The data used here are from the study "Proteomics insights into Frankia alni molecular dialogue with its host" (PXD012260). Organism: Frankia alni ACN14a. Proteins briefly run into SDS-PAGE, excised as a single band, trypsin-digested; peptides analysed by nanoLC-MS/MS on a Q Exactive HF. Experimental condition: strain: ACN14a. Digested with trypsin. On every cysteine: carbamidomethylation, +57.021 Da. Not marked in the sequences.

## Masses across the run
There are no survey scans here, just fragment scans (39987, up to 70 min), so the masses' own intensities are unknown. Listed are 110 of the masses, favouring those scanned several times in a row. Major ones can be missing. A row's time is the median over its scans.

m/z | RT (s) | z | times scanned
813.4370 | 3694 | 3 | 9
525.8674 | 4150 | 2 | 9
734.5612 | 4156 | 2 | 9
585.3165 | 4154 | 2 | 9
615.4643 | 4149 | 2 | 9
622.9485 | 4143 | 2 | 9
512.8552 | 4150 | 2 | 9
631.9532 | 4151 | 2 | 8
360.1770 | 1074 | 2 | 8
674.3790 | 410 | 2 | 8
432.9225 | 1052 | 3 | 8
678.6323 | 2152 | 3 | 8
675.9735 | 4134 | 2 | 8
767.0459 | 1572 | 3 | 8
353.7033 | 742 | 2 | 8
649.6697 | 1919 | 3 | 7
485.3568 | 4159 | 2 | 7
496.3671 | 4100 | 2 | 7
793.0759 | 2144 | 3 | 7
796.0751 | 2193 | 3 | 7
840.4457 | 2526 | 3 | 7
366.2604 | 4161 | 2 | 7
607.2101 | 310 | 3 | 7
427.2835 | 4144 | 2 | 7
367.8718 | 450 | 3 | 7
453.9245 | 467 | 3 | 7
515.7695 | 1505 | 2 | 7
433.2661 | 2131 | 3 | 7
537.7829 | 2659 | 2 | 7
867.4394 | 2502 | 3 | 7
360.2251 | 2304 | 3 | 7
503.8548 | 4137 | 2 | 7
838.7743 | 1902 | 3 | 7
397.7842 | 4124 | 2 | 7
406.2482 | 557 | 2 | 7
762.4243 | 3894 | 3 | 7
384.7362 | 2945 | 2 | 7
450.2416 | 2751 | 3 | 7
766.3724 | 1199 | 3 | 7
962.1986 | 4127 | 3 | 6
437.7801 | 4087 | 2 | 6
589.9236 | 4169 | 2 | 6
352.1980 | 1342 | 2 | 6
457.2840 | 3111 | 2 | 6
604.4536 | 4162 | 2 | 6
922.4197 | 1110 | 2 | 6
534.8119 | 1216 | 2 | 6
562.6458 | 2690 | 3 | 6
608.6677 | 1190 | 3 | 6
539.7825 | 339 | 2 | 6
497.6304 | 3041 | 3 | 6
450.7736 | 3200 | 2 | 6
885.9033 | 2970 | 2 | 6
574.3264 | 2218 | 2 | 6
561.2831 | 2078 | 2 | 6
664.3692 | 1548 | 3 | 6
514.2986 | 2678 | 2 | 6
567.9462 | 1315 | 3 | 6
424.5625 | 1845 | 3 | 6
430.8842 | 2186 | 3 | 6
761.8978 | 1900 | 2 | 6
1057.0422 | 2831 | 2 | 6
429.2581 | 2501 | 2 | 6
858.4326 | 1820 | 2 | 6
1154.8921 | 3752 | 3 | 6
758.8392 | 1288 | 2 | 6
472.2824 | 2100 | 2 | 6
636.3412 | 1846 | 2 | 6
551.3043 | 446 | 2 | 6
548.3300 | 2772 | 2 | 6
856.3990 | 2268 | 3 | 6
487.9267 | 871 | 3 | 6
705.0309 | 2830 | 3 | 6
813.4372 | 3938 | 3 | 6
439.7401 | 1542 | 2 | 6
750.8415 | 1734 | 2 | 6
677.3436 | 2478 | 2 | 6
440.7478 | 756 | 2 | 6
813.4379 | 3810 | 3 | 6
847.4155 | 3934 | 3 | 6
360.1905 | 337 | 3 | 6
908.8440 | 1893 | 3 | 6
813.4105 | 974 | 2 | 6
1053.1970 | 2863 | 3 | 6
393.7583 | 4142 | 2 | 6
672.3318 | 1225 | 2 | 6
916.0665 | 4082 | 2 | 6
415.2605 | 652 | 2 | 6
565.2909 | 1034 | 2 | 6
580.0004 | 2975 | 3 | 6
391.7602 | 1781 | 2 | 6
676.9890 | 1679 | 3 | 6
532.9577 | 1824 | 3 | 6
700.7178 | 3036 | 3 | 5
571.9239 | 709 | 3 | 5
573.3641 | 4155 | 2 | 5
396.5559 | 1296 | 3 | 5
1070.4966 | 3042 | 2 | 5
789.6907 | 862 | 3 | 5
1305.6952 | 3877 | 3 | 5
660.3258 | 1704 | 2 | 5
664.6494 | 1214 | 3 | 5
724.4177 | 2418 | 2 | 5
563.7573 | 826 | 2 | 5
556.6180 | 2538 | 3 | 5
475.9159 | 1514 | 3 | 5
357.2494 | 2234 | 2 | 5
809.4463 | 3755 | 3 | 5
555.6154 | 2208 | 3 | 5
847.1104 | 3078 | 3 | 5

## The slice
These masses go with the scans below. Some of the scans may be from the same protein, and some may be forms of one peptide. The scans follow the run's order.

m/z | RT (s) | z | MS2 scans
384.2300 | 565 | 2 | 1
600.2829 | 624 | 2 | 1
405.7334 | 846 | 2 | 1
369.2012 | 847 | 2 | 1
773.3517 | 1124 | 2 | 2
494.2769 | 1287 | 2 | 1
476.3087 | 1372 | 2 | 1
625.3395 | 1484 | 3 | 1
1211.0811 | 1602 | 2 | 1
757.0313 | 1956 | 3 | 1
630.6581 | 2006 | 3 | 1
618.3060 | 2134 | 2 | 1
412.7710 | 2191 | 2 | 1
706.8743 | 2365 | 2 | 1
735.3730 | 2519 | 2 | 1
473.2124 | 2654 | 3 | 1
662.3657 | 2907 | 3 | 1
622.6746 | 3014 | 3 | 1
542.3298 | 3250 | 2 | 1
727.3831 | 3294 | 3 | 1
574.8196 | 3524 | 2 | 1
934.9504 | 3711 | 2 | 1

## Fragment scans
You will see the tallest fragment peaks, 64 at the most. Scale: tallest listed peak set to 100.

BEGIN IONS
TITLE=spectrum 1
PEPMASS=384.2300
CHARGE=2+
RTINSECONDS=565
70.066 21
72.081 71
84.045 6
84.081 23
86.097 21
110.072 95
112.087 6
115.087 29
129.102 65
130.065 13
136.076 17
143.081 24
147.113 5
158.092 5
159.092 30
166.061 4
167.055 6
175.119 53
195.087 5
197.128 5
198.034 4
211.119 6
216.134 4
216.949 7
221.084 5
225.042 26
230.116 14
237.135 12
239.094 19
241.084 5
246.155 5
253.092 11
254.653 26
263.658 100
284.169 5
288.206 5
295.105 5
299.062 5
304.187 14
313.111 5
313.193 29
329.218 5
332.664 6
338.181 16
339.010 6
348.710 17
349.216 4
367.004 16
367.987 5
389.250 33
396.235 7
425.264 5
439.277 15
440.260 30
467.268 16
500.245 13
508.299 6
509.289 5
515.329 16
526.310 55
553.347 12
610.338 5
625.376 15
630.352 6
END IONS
Peptide matches:
- AAVHTLR | 99%
Ion assignments:
  175.119 y1+
  288.206 y2+
  389.250 y3+
  526.310 y4+
  263.658 y4++
  625.376 y5+
  313.193 y5++
  348.710 y6++
  143.081 b2+
  158.092 y1-NH3+
  508.299 y4-H2O+
  509.289 y4-NH3+
  254.653 y4-H2O++
  304.187 y5-H2O++
  115.087 a2+
  237.135 int. VH
  338.181 int. VHT
  72.081 V immonium
  86.097 L/I immonium
  110.072 H immonium
  112.087 R-NH3 immonium

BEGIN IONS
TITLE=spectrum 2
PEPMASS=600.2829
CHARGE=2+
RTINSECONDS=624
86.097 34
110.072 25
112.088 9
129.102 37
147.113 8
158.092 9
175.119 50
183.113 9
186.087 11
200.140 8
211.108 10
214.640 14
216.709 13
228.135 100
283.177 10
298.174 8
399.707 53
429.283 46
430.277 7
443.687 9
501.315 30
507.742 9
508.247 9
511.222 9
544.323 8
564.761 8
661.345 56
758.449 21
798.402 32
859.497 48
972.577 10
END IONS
Peptide matches:
- ANSEHCAAALR | 99%
Ion assignments:
  175.119 y1+
  430.277 y4+
  501.315 y5+
  661.345 y6+
  798.402 y7+
  399.707 y7++
  507.742 y9++
  564.761 y10++
  186.087 b2+
  158.092 a2+
  86.097 L/I immonium
  110.072 H immonium
  112.088 R-NH3 immonium
  508.247 y9++ isotope

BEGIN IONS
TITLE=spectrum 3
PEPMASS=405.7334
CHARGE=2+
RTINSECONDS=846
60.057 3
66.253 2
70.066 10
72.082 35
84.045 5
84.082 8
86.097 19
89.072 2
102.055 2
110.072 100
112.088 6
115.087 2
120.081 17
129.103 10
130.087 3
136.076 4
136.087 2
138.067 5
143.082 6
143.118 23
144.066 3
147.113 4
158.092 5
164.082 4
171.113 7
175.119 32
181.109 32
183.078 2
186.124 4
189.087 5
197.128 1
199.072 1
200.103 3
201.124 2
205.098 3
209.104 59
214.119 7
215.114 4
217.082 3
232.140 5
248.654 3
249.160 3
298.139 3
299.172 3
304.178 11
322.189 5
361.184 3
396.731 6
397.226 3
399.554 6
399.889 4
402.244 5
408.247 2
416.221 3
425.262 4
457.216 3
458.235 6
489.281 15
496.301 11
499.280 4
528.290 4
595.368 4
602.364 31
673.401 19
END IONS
Peptide matches:
- HALSGIGR | 99%
Ion assignments:
  175.119 y1+
  232.140 y2+
  402.244 y4+
  489.281 y5+
  602.364 y6+
  673.401 y7+
  209.104 b2+
  322.189 b3+
  158.092 y1-NH3+
  215.114 y2-NH3+
  304.178 b3-H2O+
  181.109 a2+
  396.731 p-H2O++
  143.118 int. GI-CO
  171.113 int. GI
  201.124 int. LS
  86.097 L/I immonium
  110.072 H immonium
  112.088 R-NH3 immonium

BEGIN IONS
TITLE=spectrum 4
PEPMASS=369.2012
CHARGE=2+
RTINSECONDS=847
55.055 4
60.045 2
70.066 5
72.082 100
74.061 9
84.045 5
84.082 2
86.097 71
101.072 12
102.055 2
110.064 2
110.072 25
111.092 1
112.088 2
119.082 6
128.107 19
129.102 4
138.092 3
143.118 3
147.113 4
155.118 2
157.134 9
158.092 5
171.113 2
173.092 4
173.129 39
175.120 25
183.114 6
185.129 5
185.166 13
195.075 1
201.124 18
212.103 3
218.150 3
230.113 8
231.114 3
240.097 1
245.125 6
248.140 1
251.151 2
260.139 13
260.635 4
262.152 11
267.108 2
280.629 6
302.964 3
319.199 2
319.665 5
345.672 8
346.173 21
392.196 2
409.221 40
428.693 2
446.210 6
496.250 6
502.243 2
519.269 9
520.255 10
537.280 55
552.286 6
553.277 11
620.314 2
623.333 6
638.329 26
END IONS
Peptide matches: unknown

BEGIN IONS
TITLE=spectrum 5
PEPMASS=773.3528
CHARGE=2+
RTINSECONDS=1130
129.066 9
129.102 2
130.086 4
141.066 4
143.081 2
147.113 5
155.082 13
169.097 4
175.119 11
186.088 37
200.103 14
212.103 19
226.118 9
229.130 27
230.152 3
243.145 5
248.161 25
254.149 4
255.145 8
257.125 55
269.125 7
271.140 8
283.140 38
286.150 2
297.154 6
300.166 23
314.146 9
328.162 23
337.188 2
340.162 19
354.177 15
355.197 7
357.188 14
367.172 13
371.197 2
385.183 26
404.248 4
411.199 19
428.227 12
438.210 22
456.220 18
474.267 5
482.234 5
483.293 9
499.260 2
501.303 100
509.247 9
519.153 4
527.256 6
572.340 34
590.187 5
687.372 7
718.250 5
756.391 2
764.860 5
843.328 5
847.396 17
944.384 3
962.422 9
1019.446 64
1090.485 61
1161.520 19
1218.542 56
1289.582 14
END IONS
Peptide matches: unknown

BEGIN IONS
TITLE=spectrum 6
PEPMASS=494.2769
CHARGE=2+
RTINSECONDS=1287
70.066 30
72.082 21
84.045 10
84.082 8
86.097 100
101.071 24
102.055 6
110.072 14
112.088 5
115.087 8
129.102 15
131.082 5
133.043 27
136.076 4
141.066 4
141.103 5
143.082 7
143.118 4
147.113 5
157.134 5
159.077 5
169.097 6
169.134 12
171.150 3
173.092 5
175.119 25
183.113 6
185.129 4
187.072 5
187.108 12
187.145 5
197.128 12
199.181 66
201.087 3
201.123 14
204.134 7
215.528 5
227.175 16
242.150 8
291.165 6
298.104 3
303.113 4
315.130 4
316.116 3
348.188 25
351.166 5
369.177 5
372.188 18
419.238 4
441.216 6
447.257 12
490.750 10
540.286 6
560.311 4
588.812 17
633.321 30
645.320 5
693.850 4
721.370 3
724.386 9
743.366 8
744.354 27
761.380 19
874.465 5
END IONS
Peptide matches:
- LLQGEVGSGK | 99%
Ion assignments:
  147.113 y1+
  204.134 y2+
  291.165 y3+
  348.188 y4+
  447.257 y5+
  633.321 y7+
  761.380 y8+
  874.465 y9+
  227.175 b2+
  129.102 y1-H2O+
  187.108 y2-NH3+
  743.366 y8-H2O+
  744.354 y8-NH3+
  372.188 y8-H2O++
  199.181 a2+
  159.077 int. GE-CO
  187.072 int. GE
  242.150 int. LQ
  315.130 int. QGE
  72.082 V immonium
  84.045 E-H2O immonium
  84.082 K-NH3 immonium
  86.097 L/I immonium
  101.071 Q immonium
  102.055 E immonium

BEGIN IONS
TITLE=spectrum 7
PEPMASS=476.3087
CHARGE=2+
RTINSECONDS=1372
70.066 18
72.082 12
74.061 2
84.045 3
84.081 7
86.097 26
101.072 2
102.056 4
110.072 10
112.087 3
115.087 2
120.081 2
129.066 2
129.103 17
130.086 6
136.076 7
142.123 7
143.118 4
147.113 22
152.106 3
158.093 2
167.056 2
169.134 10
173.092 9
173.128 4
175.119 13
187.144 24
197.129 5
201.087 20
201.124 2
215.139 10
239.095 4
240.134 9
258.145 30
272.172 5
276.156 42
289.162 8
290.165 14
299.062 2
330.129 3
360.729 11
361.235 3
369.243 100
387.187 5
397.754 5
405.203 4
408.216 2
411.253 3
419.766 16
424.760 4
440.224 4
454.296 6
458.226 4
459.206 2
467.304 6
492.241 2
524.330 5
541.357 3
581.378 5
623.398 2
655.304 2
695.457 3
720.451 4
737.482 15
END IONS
Peptide matches:
- LTPVLRPR | 99%
Ion assignments:
  175.119 y1+
  272.172 y2+
  541.357 y4+
  737.482 y6+
  369.243 y6++
  419.766 y7++
  215.139 b2+
  158.093 y1-NH3+
  524.330 y4-NH3+
  623.398 y5-NH3+
  720.451 y6-NH3+
  360.729 y6-NH3++
  197.129 b2-H2O+
  187.144 a2+
  467.304 p-H2O++
  70.066 P immonium
  72.082 V immonium
  74.061 T immonium
  86.097 L/I immonium
  112.087 R-NH3 immonium

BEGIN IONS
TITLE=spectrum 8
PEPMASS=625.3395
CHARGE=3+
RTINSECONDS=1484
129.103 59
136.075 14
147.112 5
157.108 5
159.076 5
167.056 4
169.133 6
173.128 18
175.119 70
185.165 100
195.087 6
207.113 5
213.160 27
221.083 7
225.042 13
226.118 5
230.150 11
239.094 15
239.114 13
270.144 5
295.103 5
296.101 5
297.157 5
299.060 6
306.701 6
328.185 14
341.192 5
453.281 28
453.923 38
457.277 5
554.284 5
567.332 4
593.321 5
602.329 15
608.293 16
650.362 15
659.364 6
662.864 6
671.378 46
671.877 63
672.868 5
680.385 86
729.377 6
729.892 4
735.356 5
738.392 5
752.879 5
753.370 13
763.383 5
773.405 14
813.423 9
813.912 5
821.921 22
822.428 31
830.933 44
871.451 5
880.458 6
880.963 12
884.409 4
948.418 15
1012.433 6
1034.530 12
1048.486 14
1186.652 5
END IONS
Peptide matches:
- LVDADPELDRHPALRR via the M+1 peak | 99%
Ion assignments:
  175.119 y1+
  306.701 y5++
  453.281 y7++
  567.332 y9++
  680.385 y11++
  773.405 y13++
  830.933 y14++
  554.284 y14+++
  880.458 y15++
  213.160 b2+
  328.185 b3+
  157.108 y1-H2O+
  671.378 y11-H2O++
  671.877 y11-NH3++
  729.377 y12-NH3++
  821.921 y14-H2O++
  822.428 y14-NH3++
  871.451 y15-H2O++
  763.383 b14-NH3++
  185.165 a2+
  880.963 y15++ isotope

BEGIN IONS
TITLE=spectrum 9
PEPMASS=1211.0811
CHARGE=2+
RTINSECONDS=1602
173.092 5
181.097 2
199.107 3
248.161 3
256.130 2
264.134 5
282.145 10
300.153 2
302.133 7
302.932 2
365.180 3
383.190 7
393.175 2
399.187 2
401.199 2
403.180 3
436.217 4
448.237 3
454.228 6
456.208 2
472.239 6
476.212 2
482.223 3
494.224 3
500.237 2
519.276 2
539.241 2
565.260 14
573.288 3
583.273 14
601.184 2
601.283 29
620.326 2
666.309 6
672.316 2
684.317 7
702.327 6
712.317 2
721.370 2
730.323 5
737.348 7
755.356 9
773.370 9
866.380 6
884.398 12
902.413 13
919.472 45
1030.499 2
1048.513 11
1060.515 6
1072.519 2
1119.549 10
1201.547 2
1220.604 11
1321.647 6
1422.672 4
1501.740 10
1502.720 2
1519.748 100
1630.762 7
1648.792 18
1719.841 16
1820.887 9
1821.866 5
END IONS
Peptide matches:
- TAEPTTTAEPTTTAEPTTTAEATK | 99%
Ion assignments:
  248.161 y2+
  448.237 y4+
  519.276 y5+
  620.326 y6+
  721.370 y7+
  919.472 y9+
  1048.513 y10+
  1119.549 y11+
  1220.604 y12+
  1321.647 y13+
  1422.672 y14+
  1519.748 y15+
  1648.792 y16+
  1719.841 y17+
  1820.887 y18+
  1060.515 y21++
  173.092 b2+
  302.133 b3+
  399.187 b4+
  500.237 b5+
  601.283 b6+
  702.327 b7+
  773.370 b8+
  902.413 b9+
  1201.547 b12+
  1030.499 y10-H2O+
  1501.740 y15-H2O+
  1502.720 y15-NH3+
  1630.762 y16-H2O+
  482.223 b5-H2O+
  583.273 b6-H2O+
  684.317 b7-H2O+
  755.356 b8-H2O+
  884.398 b9-H2O+
  472.239 a5+
  573.288 a6+
  181.097 int. PT-H2O
  199.107 int. PT
  282.145 int. PTT-H2O
  300.153 int. PTT
  403.180 int. TTAE

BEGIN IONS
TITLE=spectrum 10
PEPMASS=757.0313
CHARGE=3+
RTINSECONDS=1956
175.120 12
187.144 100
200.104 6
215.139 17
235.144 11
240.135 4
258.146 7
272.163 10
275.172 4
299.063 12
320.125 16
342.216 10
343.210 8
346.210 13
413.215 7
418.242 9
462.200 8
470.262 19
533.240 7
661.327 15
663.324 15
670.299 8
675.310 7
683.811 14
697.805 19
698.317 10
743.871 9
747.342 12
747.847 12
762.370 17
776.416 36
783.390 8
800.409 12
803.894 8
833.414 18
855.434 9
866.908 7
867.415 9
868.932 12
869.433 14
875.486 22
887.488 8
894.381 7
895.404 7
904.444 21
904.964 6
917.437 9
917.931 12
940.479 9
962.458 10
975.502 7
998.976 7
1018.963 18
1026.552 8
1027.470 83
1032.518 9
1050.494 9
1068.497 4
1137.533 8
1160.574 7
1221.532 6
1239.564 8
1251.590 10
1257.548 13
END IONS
Peptide matches:
- GDFAAAHLTGDNSHVLTTDAQK | 99%
Ion assignments:
  275.172 y2+
  346.210 y3+
  663.324 y6+
  776.416 y7+
  875.486 y8+
  743.871 y14++
  800.409 y15++
  868.932 y16++
  904.444 y17++
  975.502 y19++
  320.125 b3+
  462.200 b5+
  533.240 b6+
  670.299 b7+
  783.390 b8+
  1257.548 b13+
  697.805 b14++
  747.342 b15++
  803.894 b16++
  962.458 b19++
  258.146 y2-NH3+
  272.163 int. LTG
  747.847 b15++ isotope
  869.433 y16++ isotope

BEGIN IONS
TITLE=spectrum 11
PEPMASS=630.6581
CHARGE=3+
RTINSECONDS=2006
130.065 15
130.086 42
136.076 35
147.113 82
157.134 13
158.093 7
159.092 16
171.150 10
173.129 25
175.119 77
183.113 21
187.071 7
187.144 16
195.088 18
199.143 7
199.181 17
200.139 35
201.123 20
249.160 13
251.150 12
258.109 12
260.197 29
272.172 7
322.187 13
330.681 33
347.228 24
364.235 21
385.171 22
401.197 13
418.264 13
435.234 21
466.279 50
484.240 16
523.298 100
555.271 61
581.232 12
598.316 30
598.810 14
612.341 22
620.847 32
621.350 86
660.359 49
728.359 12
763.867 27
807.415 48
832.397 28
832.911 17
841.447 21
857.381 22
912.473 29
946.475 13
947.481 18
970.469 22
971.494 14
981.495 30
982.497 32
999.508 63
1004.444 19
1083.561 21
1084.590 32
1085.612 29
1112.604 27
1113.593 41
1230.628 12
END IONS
Peptide matches:
- LLHGEQEYIFHGPPPR | 99%
Ion assignments:
  175.119 y1+
  272.172 y2+
  466.279 y4+
  523.298 y5+
  660.359 y6+
  330.681 y6++
  763.867 y13++
  832.397 y14++
  555.271 y14+++
  364.235 b3+
  807.415 b7+
  970.469 b8+
  1083.561 b9+
  1230.628 b10+
  158.093 y1-NH3+
  199.181 a2+
  136.076 Y immonium
Likely co-fragmented peptide: EAEREILASIK/2 at m/z 629.85, with y1+ 147.113, y2+ 260.197, y3+ 347.228, y4+ 418.264, b6+ 728.359, b7+ 841.447, b9+ 999.508

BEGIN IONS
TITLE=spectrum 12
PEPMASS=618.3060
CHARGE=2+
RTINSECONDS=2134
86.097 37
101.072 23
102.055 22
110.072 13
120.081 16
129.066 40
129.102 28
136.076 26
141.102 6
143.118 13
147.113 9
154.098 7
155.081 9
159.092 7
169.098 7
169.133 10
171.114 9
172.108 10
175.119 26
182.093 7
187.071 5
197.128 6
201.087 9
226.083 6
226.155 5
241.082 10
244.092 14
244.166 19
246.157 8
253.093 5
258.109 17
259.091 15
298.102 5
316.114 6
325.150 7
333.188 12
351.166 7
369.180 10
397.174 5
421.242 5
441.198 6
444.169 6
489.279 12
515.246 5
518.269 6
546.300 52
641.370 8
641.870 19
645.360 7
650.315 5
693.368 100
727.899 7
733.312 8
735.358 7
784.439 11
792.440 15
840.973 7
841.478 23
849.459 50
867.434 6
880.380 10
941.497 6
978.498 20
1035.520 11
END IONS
Peptide matches:
- GAEEGVFGGVSAR | 99%
Ion assignments:
  175.119 y1+
  246.157 y2+
  333.188 y3+
  489.279 y5+
  546.300 y6+
  693.368 y7+
  792.440 y8+
  849.459 y9+
  978.498 y10+
  129.066 b2+
  258.109 b3+
  444.169 b5+
  101.072 a2+
  187.071 int. EG
  201.087 int. AE
  241.082 int. EE-H2O
  259.091 int. EE
  298.102 int. EEG-H2O
  316.114 int. EEG
  102.055 E immonium
  120.081 F immonium

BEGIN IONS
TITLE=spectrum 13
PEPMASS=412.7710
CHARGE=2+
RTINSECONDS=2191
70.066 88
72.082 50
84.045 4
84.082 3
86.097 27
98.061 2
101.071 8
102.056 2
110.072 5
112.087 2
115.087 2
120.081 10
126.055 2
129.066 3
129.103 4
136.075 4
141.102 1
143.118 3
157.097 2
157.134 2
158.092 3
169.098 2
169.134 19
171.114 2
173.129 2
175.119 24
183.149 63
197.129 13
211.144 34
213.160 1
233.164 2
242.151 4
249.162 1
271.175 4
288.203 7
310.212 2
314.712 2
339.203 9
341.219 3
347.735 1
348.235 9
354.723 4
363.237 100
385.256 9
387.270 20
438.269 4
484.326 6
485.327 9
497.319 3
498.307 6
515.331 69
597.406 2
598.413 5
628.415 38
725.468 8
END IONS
Peptide matches:
- VPLQVLR | 99%
Ion assignments:
  175.119 y1+
  288.203 y2+
  387.270 y3+
  515.331 y4+
  628.415 y5+
  314.712 y5++
  725.468 y6+
  363.237 y6++
  197.129 b2+
  310.212 b3+
  438.269 b4+
  158.092 y1-NH3+
  271.175 y2-NH3+
  497.319 y4-H2O+
  498.307 y4-NH3+
  354.723 y6-NH3++
  169.134 a2+
  183.149 int. PL-CO
  211.144 int. PL
  213.160 int. VL
  242.151 int. LQ
  341.219 int. LQV
  70.066 P immonium
  72.082 V immonium
  84.045 Q-NH3 immonium
  86.097 L/I immonium
  101.071 Q immonium
  112.087 R-NH3 immonium
Likely co-fragmented peptide: GAPLVPLR/2 at m/z 411.76, with b2+ 129.066, b4+ 339.203, y3+ 385.256, y4+ 484.326, y5+ 597.406

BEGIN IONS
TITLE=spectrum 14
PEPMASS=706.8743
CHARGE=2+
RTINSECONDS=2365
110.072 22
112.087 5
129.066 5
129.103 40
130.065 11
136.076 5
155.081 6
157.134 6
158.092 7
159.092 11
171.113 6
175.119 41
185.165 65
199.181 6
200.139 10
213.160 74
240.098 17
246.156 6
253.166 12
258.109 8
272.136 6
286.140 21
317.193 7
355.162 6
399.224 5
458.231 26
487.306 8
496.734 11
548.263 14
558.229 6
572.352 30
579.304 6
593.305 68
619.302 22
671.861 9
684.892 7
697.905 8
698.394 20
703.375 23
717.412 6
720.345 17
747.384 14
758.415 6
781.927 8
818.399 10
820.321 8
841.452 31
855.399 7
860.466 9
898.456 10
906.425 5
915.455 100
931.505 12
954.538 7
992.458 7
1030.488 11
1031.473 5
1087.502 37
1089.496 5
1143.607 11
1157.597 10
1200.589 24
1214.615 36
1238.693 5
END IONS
Peptide matches:
- VLLGDPDSEAVAAR | 99%
Ion assignments:
  175.119 y1+
  246.156 y2+
  317.193 y3+
  703.375 y7+
  818.399 y8+
  915.455 y9+
  458.231 y9++
  1030.488 y10+
  1087.502 y11+
  1200.589 y12+
  213.160 b2+
  158.092 y1-NH3+
  185.165 a2+
  171.113 int. LG
  286.140 int. LGD
  399.224 int. LLGD
  112.087 R-NH3 immonium

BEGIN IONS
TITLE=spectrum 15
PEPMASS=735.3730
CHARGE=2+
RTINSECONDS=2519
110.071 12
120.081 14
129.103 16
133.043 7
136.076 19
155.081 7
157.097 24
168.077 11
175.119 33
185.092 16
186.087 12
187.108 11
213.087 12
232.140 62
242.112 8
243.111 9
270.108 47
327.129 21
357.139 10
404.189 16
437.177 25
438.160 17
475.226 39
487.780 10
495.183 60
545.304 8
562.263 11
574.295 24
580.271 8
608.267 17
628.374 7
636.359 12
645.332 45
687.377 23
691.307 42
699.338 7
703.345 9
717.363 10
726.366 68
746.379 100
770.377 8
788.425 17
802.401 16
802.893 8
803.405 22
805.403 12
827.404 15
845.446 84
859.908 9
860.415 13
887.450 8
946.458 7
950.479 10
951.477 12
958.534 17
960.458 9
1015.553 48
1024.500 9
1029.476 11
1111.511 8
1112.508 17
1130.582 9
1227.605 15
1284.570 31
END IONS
Peptide matches:
- QGGPDGLVTAVAGDGR | 99%
Ion assignments:
  175.119 y1+
  232.140 y2+
  404.189 y4+
  475.226 y5+
  574.295 y6+
  645.332 y7+
  746.379 y8+
  845.446 y9+
  958.534 y10+
  1015.553 y11+
  1130.582 y12+
  186.087 b2+
  243.111 b3+
  168.077 b2-H2O+
  437.177 b5-H2O+
  438.160 b5-NH3+
  495.183 b6-NH3+
  608.267 b7-NH3+
  726.366 p-H2O++
  155.081 int. GP
  185.092 int. PD-CO
  213.087 int. PD
  270.108 int. GPD
  327.129 int. GGPD

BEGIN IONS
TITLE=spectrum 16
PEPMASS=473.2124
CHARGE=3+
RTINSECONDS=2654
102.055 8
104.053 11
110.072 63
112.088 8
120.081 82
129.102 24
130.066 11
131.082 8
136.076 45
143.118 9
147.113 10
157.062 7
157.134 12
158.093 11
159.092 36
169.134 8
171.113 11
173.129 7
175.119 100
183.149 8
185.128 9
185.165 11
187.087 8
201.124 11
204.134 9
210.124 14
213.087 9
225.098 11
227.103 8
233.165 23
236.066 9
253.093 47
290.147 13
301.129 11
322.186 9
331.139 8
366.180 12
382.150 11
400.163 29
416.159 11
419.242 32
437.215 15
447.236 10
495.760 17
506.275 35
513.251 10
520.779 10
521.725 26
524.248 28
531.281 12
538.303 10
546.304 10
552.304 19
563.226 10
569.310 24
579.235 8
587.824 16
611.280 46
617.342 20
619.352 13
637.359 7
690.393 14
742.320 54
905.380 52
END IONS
Peptide matches:
- LFDHYMSSFDR | 99%
Ion assignments:
  175.119 y1+
  290.147 y2+
  437.215 y3+
  524.248 y4+
  611.280 y5+
  742.320 y6+
  905.380 y7+
  521.725 y8++
  579.235 y9++
  513.251 b4+
  158.093 y1-NH3+
  233.165 a2+
  225.098 int. DH-CO
  253.093 int. DH
  301.129 int. HY
  400.163 int. FDH
  416.159 int. DHY
  563.226 int. FDHY
  104.053 M immonium
  110.072 H immonium
  112.088 R-NH3 immonium
  120.081 F immonium
  136.076 Y immonium

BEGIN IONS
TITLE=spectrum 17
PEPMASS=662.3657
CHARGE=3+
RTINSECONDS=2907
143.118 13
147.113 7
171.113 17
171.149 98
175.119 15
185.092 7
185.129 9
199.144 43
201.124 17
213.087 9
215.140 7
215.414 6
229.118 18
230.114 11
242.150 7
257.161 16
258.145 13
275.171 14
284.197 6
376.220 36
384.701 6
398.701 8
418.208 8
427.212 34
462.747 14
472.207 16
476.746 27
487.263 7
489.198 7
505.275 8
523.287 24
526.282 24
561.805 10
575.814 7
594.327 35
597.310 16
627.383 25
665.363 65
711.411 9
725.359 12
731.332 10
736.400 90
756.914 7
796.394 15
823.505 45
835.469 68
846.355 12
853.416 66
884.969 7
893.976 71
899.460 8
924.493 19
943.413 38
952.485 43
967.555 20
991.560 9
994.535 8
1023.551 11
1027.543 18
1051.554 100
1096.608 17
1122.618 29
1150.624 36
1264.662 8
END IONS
Peptide matches:
- VVPLRDDAGAGVVAAAFTQK | 99%
Ion assignments:
  147.113 y1+
  275.171 y2+
  376.220 y3+
  523.287 y4+
  594.327 y5+
  665.363 y6+
  736.400 y7+
  835.469 y8+
  991.560 y10+
  893.976 y18++
  199.144 b2+
  994.535 b10+
  1051.554 b11+
  526.282 b11++
  1150.624 b12+
  575.814 b12++
  257.161 y2-H2O+
  258.145 y2-NH3+
  505.275 y4-H2O+
  884.969 y18-H2O++
  171.149 a2+
  143.118 int. VA-CO
  171.113 int. VA
  230.114 int. TQ
  242.150 int. VAA
Likely co-fragmented peptide: VGDTAPDFELPDEDNTPR/3 at m/z 663.30, with y1+ 175.119, y4+ 487.263, y6+ 731.332, y7+ 846.355, y8+ 943.413

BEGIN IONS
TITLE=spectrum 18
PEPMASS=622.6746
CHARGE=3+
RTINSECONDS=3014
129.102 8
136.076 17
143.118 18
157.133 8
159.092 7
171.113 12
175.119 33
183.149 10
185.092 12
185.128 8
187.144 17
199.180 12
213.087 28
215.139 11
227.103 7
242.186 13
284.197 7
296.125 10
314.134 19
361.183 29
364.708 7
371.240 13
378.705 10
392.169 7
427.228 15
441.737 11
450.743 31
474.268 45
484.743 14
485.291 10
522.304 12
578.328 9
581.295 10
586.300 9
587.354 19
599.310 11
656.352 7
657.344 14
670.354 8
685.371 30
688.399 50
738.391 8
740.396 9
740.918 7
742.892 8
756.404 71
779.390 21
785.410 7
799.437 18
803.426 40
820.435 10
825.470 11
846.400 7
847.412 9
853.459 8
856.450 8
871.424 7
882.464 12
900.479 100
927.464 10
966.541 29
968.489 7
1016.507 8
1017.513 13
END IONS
Peptide matches:
- VALTHYAPIPDTLIGER | 99%
Ion assignments:
  175.119 y1+
  361.183 y3+
  474.268 y4+
  587.354 y5+
  688.399 y6+
  803.426 y7+
  900.479 y8+
  450.743 y8++
  171.113 b2+
  284.197 b3+
  522.304 b5+
  685.371 b6+
  756.404 b7+
  378.705 b7++
  853.459 b8+
  427.228 b8++
  966.541 b9+
  785.410 y7-H2O+
  882.464 y8-H2O+
  441.737 y8-H2O++
  738.391 b7-H2O+
  143.118 a2+
  157.133 int. AL-CO
  185.092 int. PD-CO
  185.128 int. AL
  187.144 int. LT-CO
  213.087 int. PD
  215.139 int. LT
  296.125 int. PDT-H2O
  314.134 int. PDT
  136.076 Y immonium

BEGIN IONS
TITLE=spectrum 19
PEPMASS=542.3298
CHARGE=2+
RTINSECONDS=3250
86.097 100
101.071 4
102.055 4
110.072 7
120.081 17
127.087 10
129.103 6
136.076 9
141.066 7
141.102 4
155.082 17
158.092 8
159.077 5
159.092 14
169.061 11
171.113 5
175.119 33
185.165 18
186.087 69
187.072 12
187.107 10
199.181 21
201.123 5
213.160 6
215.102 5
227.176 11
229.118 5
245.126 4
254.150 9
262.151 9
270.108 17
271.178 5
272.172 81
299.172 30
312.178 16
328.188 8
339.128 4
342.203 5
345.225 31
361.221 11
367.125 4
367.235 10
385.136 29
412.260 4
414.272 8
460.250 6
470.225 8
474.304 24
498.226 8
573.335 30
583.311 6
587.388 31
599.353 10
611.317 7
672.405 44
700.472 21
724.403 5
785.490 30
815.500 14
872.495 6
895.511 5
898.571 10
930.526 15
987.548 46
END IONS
Peptide matches:
- ANLLVLDGLR | 99%
Ion assignments:
  175.119 y1+
  345.225 y3+
  460.250 y4+
  573.335 y5+
  672.405 y6+
  785.490 y7+
  898.571 y8+
  186.087 b2+
  299.172 b3+
  412.260 b4+
  169.061 b2-NH3+
  158.092 a2+
  271.178 a3+
  171.113 int. GL
  185.165 int. LV-CO
  199.181 int. LL-CO
  201.123 int. LD-CO
  213.160 int. LV
  227.176 int. LL
  229.118 int. LD
  328.188 int. VLD
  86.097 L/I immonium

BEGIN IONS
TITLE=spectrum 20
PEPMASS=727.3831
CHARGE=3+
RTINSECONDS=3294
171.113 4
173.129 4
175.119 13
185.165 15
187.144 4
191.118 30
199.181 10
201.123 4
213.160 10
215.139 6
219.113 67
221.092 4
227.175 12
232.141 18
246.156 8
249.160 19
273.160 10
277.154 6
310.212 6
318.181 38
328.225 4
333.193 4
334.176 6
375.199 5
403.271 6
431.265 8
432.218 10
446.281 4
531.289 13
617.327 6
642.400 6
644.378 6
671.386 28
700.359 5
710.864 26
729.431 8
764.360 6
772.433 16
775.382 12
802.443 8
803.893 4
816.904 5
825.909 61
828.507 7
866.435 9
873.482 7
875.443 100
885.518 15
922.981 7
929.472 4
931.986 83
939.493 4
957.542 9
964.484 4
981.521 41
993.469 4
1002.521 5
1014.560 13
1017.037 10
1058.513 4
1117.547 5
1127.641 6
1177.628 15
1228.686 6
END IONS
Peptide matches:
- FAVIVTEFRDEAGTLVAEGR | 99%
Ion assignments:
  175.119 y1+
  232.141 y2+
  432.218 y4+
  531.289 y5+
  644.378 y6+
  802.443 y8+
  873.482 y9+
  1002.521 y10+
  1117.547 y11+
  710.864 y13++
  775.382 y14++
  825.909 y15++
  875.443 y16++
  931.986 y17++
  981.521 y18++
  1017.037 y19++
  219.113 b2+
  318.181 b3+
  431.265 b4+
  922.981 y17-H2O++
  191.118 a2+
  403.271 a4+
  171.113 int. AV
  173.129 int. VT-CO
  185.165 int. VI-CO
  187.144 int. TL-CO
  201.123 int. VT
  213.160 int. VI
  215.139 int. TL

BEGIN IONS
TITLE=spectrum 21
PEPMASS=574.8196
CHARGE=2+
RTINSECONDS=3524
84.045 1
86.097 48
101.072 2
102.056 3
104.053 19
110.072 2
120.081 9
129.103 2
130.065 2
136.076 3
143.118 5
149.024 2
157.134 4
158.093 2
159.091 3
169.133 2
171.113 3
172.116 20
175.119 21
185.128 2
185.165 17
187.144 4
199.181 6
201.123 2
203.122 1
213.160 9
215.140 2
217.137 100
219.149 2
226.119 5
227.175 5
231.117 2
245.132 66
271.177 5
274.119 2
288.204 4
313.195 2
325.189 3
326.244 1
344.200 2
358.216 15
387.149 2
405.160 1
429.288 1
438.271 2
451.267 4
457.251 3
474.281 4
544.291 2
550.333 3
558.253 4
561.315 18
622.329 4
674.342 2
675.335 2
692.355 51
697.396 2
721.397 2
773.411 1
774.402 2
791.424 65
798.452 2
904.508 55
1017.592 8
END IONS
Peptide matches: unidentified

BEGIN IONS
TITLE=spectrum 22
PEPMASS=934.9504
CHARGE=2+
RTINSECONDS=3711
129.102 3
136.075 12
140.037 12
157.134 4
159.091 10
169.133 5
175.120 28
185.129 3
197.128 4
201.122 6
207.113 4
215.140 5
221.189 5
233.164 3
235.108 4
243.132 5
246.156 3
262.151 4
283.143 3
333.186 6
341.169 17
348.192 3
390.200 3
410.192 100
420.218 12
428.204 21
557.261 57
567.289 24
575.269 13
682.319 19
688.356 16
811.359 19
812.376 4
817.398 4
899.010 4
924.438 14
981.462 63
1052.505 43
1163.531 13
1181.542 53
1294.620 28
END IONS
Peptide matches: unknown

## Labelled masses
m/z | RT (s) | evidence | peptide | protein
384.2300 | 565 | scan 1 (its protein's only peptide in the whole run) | AAVHTLR | OmpA-like domain-containing protein (Q0RUH5) (rests on one peptide)
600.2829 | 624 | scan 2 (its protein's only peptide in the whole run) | ANSEHCAAALR | Lipase (Q0RJT4) (rests on one peptide)
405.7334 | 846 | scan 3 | HALSGIGR | Transcriptional regulator (Q0RNR3)
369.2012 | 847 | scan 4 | unknown | -
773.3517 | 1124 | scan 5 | unknown | -
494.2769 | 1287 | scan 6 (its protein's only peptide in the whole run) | LLQGEVGSGK | recG (rests on one peptide)
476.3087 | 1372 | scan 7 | LTPVLRPR | Transcriptional regulator (Q0RNR3)
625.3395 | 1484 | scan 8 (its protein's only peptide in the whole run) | LVDADPELDRHPALRR via the M+1 peak | recG (rests on one peptide)
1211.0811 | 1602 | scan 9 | TAEPTTTAEPTTTAEPTTTAEATK | FAS1-like dehydratase domain-containing protein (Q0RKE2)
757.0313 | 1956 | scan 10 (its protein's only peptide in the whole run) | GDFAAAHLTGDNSHVLTTDAQK | Uricase (Q0RH83) (rests on one peptide)
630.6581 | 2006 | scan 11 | LLHGEQEYIFHGPPPR | FAS1-like dehydratase domain-containing protein (Q0RKE2)
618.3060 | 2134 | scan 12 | GAEEGVFGGVSAR | Phospholipase D-like domain-containing protein (Q0RHS9)
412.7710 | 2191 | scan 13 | VPLQVLR | Transcriptional regulator (Q0RNR3)
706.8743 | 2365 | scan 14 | VLLGDPDSEAVAAR | Phospholipase D-like domain-containing protein (Q0RHS9)
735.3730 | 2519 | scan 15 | QGGPDGLVTAVAGDGR | Transcriptional regulator (Q0RNR3)
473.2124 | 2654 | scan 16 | LFDHYMSSFDR | Phospholipase D-like domain-containing protein (Q0RHS9)
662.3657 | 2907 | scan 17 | VVPLRDDAGAGVVAAAFTQK | Transcriptional regulator (Q0RNR3)
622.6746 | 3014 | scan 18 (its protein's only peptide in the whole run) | VALTHYAPIPDTLIGER | Calcineurin-like phosphoesterase domain-containing protein (Q0RSS2) (rests on one peptide)
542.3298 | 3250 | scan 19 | ANLLVLDGLR | Transcriptional regulator (Q0RNR3)
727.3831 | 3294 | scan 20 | FAVIVTEFRDEAGTLVAEGR | FAS1-like dehydratase domain-containing protein (Q0RKE2)
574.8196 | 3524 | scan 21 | unknown | -
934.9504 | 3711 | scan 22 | unknown | -

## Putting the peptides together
- Scans 3, 7, 13, 15, 17 and 19: 6 peptides of Transcriptional regulator (FRAAL2174, Q0RNR3). These scans cover residues 1136-1145, 1148-1155, 1227-1233, 1265-1288 and 1291-1310 of its 1326 residues.
- Scans 6 and 8: 2 peptides of Probable DNA 3'-5' helicase RecG (recG, Q0RDM5). These scans cover residues 290-299 and 693-708 of its 725 residues.
- Scans 9, 11 and 20: 3 peptides of FAS1-like dehydratase domain-containing protein (FRAAL3372, Q0RKE2). These scans cover residues 69-84, 111-130 and 142-165 of its 183 residues.
- Scans 12, 14 and 16: 3 peptides of Phospholipase D-like domain-containing protein (FRAAL4302, Q0RHS9). These scans cover residues 48-74 and 138-148 of its 164 residues.